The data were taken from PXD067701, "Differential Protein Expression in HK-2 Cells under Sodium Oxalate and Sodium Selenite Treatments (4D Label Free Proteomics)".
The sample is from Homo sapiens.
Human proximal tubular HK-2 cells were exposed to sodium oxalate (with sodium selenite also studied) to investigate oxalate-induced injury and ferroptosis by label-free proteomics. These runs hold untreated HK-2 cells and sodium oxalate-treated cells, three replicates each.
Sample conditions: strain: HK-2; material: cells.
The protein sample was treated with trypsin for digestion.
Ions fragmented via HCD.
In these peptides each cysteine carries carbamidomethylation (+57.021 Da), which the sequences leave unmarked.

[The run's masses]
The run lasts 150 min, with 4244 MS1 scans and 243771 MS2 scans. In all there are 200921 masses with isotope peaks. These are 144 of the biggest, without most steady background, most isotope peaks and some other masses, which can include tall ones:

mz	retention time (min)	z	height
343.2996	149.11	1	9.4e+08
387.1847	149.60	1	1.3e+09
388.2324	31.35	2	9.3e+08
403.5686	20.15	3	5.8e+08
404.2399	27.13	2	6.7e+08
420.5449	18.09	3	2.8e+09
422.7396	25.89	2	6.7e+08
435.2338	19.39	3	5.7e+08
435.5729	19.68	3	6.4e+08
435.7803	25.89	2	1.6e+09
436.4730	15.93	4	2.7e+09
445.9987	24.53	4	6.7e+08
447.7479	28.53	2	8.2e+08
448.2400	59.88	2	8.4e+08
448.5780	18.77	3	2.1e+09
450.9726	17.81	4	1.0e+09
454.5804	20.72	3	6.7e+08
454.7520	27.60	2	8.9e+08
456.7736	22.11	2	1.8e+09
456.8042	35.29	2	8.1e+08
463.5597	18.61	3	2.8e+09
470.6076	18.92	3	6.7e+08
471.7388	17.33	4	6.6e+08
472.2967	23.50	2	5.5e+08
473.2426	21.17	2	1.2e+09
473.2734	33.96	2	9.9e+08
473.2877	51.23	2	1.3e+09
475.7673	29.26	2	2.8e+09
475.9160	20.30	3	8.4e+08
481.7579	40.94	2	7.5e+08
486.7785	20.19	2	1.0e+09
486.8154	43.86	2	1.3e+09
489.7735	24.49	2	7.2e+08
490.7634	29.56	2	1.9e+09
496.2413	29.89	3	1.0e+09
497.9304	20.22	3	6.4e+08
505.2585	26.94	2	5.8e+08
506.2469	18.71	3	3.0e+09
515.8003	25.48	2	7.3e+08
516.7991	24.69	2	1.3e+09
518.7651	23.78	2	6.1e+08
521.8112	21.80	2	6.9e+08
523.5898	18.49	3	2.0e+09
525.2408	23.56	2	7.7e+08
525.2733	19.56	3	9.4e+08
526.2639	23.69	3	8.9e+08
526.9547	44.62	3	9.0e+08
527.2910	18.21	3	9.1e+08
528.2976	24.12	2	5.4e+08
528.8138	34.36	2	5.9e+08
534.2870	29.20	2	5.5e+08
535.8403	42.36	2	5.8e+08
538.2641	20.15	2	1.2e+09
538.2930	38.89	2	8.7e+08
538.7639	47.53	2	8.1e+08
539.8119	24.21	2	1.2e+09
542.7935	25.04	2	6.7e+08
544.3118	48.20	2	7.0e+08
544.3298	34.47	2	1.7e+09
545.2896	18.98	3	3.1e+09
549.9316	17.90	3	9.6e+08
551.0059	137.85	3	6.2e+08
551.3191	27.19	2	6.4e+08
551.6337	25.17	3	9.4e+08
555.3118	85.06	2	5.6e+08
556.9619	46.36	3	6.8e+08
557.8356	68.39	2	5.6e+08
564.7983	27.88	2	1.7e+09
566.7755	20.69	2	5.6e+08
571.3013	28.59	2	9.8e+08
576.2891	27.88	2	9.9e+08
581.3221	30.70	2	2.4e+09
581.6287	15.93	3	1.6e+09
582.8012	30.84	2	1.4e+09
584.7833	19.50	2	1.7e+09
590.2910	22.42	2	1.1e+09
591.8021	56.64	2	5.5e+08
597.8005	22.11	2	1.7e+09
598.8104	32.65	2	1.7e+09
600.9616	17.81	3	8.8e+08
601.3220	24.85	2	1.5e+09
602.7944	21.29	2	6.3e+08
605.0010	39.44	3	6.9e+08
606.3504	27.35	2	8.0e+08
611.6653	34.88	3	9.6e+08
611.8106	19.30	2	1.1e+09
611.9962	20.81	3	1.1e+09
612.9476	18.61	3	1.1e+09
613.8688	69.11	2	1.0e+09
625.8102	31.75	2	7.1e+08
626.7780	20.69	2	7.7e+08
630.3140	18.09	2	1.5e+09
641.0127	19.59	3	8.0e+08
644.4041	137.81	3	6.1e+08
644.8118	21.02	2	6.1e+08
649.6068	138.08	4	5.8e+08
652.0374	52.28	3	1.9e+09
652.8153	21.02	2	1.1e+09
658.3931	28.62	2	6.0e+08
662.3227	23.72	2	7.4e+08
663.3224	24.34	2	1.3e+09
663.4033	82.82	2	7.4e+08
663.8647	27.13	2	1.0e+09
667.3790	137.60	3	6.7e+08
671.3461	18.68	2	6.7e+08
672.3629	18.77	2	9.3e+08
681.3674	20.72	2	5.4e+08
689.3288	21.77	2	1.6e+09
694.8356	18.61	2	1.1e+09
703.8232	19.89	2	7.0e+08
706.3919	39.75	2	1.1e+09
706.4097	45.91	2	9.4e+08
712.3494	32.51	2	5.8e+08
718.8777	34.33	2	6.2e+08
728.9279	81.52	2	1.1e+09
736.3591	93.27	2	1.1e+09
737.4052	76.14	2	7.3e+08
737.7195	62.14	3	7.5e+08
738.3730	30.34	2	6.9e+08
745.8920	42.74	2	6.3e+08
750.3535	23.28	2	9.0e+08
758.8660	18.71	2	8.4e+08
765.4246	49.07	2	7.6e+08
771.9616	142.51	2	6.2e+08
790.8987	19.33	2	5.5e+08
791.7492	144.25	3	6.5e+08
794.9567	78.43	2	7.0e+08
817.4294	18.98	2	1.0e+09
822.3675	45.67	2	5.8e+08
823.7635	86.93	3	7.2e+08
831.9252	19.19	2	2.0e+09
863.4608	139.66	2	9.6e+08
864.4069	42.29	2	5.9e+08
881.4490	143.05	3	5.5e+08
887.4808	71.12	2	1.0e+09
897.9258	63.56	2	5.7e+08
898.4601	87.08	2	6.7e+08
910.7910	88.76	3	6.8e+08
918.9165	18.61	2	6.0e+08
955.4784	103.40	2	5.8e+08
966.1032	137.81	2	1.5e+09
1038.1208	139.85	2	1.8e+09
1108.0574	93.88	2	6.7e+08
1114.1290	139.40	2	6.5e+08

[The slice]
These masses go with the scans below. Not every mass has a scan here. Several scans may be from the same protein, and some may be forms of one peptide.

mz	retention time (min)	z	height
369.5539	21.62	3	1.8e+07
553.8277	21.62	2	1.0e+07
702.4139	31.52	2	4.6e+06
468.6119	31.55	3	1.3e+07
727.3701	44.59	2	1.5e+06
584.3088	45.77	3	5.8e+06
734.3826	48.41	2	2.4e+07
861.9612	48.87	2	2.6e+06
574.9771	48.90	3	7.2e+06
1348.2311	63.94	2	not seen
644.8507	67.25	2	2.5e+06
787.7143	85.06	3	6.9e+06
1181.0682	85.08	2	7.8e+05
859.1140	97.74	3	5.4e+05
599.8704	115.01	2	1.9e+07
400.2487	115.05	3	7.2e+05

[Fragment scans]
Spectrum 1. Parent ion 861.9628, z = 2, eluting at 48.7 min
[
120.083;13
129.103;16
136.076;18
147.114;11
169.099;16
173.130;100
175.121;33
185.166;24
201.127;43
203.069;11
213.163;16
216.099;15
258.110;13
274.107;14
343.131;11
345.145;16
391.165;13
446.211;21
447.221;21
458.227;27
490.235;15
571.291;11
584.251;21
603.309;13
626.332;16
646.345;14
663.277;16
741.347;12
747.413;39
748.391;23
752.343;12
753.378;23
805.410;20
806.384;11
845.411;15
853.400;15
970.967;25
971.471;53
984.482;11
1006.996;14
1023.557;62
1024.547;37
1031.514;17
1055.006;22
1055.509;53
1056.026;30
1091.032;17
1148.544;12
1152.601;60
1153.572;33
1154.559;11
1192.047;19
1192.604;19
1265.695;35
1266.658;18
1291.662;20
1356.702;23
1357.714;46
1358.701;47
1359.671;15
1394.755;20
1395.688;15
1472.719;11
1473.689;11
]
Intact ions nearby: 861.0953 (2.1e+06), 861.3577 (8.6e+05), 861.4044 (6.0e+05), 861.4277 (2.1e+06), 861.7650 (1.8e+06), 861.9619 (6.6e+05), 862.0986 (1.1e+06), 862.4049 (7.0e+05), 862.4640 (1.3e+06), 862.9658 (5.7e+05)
Explained peaks:
ion	m/z
imm Y	136.08
a2	173.13
y1	175.12
b2	201.13
internal-SQE	345.15
b4	458.23
y5	646.35
y6	747.41
y12-NH3(2+)	753.38
y13(2+)	805.41
b7-H2O	845.41
y8	1023.56
y9	1152.60
y10	1265.70
y11	1394.76
Best candidate: LSQELEYLTEDVKR (prob. 0.99)
Protein: Nucleoprotein TPR (TPR, P12270)

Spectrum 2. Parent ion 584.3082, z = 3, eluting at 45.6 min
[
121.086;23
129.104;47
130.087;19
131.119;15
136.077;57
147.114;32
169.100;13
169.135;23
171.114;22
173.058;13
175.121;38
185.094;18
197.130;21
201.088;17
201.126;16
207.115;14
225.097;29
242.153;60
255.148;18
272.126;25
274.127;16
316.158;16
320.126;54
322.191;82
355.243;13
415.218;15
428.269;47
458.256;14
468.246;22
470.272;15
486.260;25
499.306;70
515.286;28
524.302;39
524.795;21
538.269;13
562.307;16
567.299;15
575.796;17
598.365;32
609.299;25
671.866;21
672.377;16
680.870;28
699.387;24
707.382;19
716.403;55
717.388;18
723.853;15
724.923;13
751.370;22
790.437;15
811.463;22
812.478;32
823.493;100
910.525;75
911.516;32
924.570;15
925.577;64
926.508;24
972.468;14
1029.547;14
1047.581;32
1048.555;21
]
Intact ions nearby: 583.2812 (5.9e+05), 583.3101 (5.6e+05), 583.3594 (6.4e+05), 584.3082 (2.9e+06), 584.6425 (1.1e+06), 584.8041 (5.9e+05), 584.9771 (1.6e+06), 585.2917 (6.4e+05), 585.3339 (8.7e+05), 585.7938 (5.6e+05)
Explained peaks:
ion	m/z
b2	173.06
y1	175.12
y2-NH3	255.15
internal-AEA	272.13
b3	320.13
internal-AIH	322.19
y4	428.27
y5	499.31
y10-H2O(2+)	515.29
y10(2+)	524.30
y6	598.37
y13-H2O(2+)	671.87
y13-NH3(2+)	672.38
y13(2+)	680.87
y14-H2O(2+)	707.38
y14(2+)	716.40
y8	823.49
y9	910.53
y10	1047.58
Best candidate: DGFAEAIHSPQVAGVPR (prob. 0.99)
Protein: Nucleoprotein TPR (TPR, P12270)

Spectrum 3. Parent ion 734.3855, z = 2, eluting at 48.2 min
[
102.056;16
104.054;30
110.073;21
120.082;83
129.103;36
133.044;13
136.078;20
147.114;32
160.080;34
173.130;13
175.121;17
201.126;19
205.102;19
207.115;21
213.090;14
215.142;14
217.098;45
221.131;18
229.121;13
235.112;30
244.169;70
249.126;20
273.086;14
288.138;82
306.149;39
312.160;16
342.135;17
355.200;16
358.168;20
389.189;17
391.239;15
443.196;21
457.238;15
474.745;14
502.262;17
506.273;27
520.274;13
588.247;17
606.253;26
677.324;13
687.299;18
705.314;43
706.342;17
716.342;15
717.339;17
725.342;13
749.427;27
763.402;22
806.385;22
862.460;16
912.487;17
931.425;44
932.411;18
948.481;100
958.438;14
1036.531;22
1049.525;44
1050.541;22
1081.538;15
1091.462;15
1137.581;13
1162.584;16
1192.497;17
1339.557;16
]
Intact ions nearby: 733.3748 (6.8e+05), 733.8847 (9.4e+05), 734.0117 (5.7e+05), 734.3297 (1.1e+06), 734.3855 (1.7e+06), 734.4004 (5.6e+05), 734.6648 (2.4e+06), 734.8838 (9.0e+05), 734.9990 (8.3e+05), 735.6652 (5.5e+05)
Explained peaks:
ion	m/z
imm E	102.06
imm M	104.05
y1-H2O	129.10
y1	147.11
a2	173.13
b2	201.13
b3-H2O	312.16
y13(2+)	677.32
y7	763.40
y8	862.46
y10	1036.53
y11	1137.58
Best candidate: ISETSSVESVMGIK via the M+1 peak (prob. 0.80)
Protein: Homeobox protein TGIF1 (TGIF1, Q15583), if the peptide is right

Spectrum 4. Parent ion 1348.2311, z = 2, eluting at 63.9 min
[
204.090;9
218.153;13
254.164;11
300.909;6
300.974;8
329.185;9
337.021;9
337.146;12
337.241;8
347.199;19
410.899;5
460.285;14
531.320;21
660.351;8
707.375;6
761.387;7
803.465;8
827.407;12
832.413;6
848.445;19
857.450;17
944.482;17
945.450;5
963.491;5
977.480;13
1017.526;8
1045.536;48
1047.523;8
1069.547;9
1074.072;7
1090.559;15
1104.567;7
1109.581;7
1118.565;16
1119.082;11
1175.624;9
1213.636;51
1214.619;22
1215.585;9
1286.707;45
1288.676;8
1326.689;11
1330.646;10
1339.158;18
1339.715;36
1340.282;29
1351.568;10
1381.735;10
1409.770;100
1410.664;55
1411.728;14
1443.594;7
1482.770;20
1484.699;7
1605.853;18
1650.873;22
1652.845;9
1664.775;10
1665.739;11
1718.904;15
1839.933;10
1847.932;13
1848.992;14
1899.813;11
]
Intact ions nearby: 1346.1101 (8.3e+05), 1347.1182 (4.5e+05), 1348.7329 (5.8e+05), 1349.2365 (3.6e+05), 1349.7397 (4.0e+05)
Explained peaks:
ion	m/z
y2	218.15
b2	254.16
y3-H2O	329.19
y3	347.20
y4	460.29
y5	531.32
y6	660.35
y8	848.45
b8	857.45
b9	944.48
y9	977.48
b10	1045.54
b21-H2O(2+)	1074.07
y10	1090.56
b22-H2O(2+)	1109.58
b22(2+)	1118.57
y22-NH3(2+)	1119.08
b12	1213.64
y12	1286.71
precursor-NH3(2+)	1339.72
b14	1409.77
b16	1605.85
y16	1650.87
Best candidate: RPSTSQTVSTPAPVPVIESTEAIEAK (prob. 0.99)
Protein: Nucleoprotein TPR (TPR, P12270)

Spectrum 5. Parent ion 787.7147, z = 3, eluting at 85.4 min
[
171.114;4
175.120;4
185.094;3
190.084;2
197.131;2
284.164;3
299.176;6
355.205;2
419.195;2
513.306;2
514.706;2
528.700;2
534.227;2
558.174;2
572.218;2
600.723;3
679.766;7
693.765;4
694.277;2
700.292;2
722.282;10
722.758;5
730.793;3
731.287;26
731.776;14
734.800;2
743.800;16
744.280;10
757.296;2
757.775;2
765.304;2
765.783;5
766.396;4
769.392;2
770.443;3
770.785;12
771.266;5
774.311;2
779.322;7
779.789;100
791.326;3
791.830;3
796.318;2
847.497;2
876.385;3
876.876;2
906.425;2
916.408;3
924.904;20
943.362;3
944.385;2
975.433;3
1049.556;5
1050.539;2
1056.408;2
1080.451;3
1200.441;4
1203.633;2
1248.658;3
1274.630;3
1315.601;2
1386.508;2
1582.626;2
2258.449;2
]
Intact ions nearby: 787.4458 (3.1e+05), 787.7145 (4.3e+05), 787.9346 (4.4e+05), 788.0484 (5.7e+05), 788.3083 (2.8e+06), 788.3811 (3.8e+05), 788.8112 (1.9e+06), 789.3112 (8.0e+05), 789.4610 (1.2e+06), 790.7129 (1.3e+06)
Explained peaks:
ion	m/z
b2	171.11
y1	175.12
b3	299.18
y3	419.20
b5	513.31
y4	534.23
y13(2+)	791.33
y13(2+) iso1	791.83
y6	796.32
y15(2+)	876.39
y16-NH3(2+)	916.41
y16(2+)	924.90
y17(2+)	975.43
y8	1080.45
Best candidate: GLQLTPGIGGMQQHFFDDEDR (prob. 0.90)
Protein: Nucleoprotein TPR (TPR, P12270)

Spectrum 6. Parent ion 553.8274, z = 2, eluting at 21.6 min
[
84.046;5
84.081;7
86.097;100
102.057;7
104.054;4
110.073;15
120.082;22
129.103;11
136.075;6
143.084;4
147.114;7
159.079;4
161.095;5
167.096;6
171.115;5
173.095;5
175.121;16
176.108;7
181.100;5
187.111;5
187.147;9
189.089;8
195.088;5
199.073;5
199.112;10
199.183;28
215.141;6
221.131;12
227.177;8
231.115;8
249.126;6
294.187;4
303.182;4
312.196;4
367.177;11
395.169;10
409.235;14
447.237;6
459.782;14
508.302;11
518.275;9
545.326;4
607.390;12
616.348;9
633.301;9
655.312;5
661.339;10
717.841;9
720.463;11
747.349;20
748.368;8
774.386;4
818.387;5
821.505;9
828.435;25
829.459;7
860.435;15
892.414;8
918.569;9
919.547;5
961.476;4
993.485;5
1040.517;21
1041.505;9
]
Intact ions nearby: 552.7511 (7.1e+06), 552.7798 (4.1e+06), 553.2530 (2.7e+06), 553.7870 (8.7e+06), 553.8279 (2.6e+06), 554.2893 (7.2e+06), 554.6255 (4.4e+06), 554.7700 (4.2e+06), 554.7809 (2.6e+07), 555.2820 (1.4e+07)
Explained peaks:
ion	m/z
imm L/I	86.10
imm H	110.07
a2	161.10
y1	175.12
b2	189.09
internal-PTL	312.20
y3	409.24
y8(2+)	459.78
y4	508.30
internal-PTLVVP	607.39
y6	720.46
y7	821.51
y8	918.57
Best candidate: STPTLVVPHR (prob. 0.99)
Protein: Nucleoprotein TPR (TPR, P12270)

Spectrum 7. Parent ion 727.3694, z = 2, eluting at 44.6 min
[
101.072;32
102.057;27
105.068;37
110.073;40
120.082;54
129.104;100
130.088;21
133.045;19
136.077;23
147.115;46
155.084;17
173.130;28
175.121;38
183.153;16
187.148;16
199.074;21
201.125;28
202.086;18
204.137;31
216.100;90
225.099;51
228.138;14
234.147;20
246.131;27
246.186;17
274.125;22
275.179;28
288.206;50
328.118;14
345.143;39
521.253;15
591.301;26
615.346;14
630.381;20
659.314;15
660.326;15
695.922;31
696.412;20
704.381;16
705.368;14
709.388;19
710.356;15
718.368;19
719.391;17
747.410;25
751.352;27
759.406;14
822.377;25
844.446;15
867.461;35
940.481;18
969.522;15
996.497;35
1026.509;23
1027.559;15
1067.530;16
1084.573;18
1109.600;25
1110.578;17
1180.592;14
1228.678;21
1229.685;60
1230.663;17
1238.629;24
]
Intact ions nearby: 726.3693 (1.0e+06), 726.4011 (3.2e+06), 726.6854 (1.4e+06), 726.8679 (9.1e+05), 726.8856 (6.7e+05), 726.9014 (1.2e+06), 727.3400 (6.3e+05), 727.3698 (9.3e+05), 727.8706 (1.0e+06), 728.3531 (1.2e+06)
Explained peaks:
ion	m/z
imm Q	101.07
imm E	102.06
y1-H2O	129.10
y1-NH3	130.09
imm Y	136.08
y1	147.12
b2-NH3	199.07
b2	216.10
y2	246.19
b3-NH3	328.12
b3	345.14
y5	591.30
y6	704.38
precursor-H2O(2+)	718.37
y7	867.46
y8	996.50
y9	1109.60
y10	1238.63
Best candidate: SQELEYLTEDVK (prob. 0.99)
Protein: Nucleoprotein TPR (TPR, P12270)

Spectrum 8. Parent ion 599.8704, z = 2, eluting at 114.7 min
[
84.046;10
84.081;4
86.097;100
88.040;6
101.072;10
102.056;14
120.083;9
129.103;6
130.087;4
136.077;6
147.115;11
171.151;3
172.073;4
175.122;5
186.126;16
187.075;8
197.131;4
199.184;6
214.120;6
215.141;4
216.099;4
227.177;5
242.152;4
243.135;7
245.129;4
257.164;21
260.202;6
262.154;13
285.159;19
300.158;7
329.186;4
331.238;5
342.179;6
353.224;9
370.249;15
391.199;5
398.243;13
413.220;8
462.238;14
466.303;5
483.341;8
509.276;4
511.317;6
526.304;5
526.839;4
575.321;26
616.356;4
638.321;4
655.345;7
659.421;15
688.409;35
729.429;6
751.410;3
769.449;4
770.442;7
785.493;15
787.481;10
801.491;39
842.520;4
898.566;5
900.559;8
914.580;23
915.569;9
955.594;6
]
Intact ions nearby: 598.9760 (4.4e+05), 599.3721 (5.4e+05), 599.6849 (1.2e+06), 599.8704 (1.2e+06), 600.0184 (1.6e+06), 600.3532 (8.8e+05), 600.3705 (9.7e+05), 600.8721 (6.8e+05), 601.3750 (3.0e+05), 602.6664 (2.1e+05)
Explained peaks:
ion	m/z
imm E-H2O	84.05
imm L/I	86.10
imm E	102.06
b3	172.07
y1	175.12
internal-LL-CO	199.18
internal-LL	227.18
y2-NH3	245.13
a4	257.16
y2	262.15
b4	285.16
a5	370.25
y3	391.20
b5	398.24
y4	462.24
y5	575.32
y6	688.41
y7	801.49
y8	914.58
Best candidate: GGGLLLLLAESR (prob. 0.99)
Protein: Surfeit locus protein 4 (SURF4, O15260)

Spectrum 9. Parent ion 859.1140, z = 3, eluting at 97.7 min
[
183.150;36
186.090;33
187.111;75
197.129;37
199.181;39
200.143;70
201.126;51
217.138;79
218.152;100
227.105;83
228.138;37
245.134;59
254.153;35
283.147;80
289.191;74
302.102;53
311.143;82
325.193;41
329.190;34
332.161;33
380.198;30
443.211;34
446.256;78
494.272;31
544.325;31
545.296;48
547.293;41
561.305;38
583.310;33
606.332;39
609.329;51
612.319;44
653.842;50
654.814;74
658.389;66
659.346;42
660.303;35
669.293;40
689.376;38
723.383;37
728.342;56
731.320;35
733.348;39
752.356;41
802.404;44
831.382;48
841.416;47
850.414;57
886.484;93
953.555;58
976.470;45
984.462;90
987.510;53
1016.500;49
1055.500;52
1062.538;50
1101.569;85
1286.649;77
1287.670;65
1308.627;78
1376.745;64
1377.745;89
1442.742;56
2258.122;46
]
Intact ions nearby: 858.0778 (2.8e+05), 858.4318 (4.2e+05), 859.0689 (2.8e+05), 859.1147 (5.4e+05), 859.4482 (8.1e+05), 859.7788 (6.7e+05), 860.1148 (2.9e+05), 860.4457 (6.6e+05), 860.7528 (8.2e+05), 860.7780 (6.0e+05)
Explained peaks:
ion	m/z
a2	187.11
y2-NH3	201.13
y2	218.15
y3	289.19
y9(2+)	494.27
y11-H2O(2+)	606.33
y6	658.39
b6	659.35
y8	886.48
y10	1101.57
y12	1286.65
y14	1442.74
Best candidate: DVPFSLCQSVGVGQNTDIQQIAAK (prob. 0.90)
Protein: Homeobox protein TGIF1 (TGIF1, Q15583)

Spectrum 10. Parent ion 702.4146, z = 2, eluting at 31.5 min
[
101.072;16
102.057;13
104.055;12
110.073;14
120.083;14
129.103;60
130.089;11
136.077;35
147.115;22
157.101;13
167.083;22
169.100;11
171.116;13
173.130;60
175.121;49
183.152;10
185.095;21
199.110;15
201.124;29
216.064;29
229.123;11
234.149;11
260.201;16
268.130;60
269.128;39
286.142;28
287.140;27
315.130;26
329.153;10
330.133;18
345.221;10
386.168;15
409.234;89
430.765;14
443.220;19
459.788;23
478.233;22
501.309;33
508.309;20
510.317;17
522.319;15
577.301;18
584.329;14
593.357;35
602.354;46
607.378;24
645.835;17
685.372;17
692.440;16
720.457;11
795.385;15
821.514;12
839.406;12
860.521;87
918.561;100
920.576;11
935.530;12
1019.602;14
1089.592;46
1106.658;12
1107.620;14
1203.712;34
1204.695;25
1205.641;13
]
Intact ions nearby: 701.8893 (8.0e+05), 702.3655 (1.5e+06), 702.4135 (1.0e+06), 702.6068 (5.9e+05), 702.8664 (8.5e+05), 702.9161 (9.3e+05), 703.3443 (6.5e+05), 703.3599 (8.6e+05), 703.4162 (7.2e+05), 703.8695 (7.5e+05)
Relative to scan 6, the neutral mass is about 297.17 Da heavier. Shared peaks include that scan's y1, y3, y4, y6, y7, y8 and y8(2+).
Explained peaks:
ion	m/z
imm H	110.07
a2	173.13
y1	175.12
b2	201.12
internal-PST-H2O	268.13
internal-PST	286.14
y3	409.23
y8(2+)	459.79
y9-H2O(2+)	501.31
y4	508.31
y9(2+)	510.32
y11-H2O(2+)	593.36
y11(2+)	602.35
y5	607.38
y6	720.46
y7	821.51
y8	918.56
y9	1019.60
y10-NH3	1089.59
y10	1106.66
y11	1203.71
Best candidate: TVPSTPTLVVPHR (prob. 0.99)
Protein: Nucleoprotein TPR (TPR, P12270)

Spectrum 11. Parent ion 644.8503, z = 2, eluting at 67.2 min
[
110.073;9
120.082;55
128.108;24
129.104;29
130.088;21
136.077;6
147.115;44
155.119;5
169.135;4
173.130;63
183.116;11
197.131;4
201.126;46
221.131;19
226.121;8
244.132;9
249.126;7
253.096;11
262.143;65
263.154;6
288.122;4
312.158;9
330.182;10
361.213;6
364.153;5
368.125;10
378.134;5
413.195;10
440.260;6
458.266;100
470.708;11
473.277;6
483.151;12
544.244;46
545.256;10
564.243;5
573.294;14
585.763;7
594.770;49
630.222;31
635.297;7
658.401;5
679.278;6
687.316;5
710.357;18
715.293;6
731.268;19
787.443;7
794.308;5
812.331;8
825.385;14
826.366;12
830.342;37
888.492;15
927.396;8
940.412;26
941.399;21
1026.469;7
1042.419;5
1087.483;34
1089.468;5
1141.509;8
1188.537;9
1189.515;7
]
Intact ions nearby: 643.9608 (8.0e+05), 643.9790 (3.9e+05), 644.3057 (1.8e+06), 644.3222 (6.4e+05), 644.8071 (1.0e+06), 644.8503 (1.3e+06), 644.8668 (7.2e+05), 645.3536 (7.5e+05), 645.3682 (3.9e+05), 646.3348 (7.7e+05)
Explained peaks:
ion	m/z
b3	288.12
y5	658.40
y6	787.44
y7	888.49
Best candidate: ESALTELEQLR (prob. 0.50)
Protein: Nucleoprotein TPR (TPR, P12270), if the peptide is right

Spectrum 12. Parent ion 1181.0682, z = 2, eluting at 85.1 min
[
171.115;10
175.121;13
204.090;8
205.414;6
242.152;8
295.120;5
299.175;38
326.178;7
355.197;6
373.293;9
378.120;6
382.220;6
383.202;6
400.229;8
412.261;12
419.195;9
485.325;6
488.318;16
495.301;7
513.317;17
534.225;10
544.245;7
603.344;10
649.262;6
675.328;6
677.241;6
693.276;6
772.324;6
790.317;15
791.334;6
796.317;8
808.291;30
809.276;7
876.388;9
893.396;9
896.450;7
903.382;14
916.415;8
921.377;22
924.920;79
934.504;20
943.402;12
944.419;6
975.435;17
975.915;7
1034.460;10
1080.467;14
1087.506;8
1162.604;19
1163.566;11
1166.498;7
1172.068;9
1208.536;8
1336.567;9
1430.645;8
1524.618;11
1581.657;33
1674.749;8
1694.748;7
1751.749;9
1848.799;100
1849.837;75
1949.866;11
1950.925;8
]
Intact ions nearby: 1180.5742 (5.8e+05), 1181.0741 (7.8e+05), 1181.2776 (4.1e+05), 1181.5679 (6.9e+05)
Same neutral mass as scan 5, at another charge and at about the same time. Recurring here: scan 5's y3, y4, y6, y8, y13(2+), y15(2+), y16(2+) and y17(2+).
Explained peaks:
ion	m/z
b2	171.12
y1	175.12
internal-LQ	242.15
b3	299.18
b4	412.26
y3	419.20
b5-H2O	495.30
b5	513.32
y4	534.23
y5	649.26
y13(2+)	791.33
y6	796.32
y15(2+)	876.39
y16-NH3(2+)	916.42
y16(2+)	924.92
y7	943.40
y17(2+)	975.44
y8	1080.47
y19-NH3(2+)	1087.51
precursor-H2O(2+)	1172.07
y10	1336.57
y12	1524.62
y13	1581.66
y14	1694.75
y15	1751.75
y16	1848.80
y17	1949.87
Best candidate: GLQLTPGIGGMQQHFFDDEDR (prob. 0.99)
Protein: Nucleoprotein TPR (TPR, P12270)

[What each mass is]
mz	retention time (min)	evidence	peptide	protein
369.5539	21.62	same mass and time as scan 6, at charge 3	STPTLVVPHR	TPR
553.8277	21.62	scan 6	STPTLVVPHR	TPR
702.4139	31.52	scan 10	TVPSTPTLVVPHR	TPR
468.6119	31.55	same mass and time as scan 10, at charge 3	TVPSTPTLVVPHR	TPR
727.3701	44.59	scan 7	SQELEYLTEDVK	TPR
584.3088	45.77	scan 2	DGFAEAIHSPQVAGVPR	TPR
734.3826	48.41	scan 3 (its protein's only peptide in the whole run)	ISETSSVESVMGIK via the M+1 peak (uncertain)	TGIF1, if the peptide is right (rests on one peptide)
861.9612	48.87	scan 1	LSQELEYLTEDVKR	TPR
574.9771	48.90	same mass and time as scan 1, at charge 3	LSQELEYLTEDVKR	TPR
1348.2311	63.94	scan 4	RPSTSQTVSTPAPVPVIESTEAIEAK	TPR
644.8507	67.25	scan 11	ESALTELEQLR (only a guess)	TPR, if the peptide is right
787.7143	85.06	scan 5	GLQLTPGIGGMQQHFFDDEDR	TPR
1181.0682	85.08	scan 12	GLQLTPGIGGMQQHFFDDEDR	TPR
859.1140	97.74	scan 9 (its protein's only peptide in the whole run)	DVPFSLCQSVGVGQNTDIQQIAAK	TGIF1 (rests on one peptide)
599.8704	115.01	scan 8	GGGLLLLLAESR	SURF4
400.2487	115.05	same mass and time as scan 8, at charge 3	GGGLLLLLAESR	SURF4

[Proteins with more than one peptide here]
- Scans 1, 2, 4, 5, 6, 7, 10 and 12: 7 peptides of Nucleoprotein TPR (TPR, P12270). These scans cover residues 134-147, 644-669, 2112-2145 and 2147-2163 of its 2363 residues. Scan 11 may belong here too.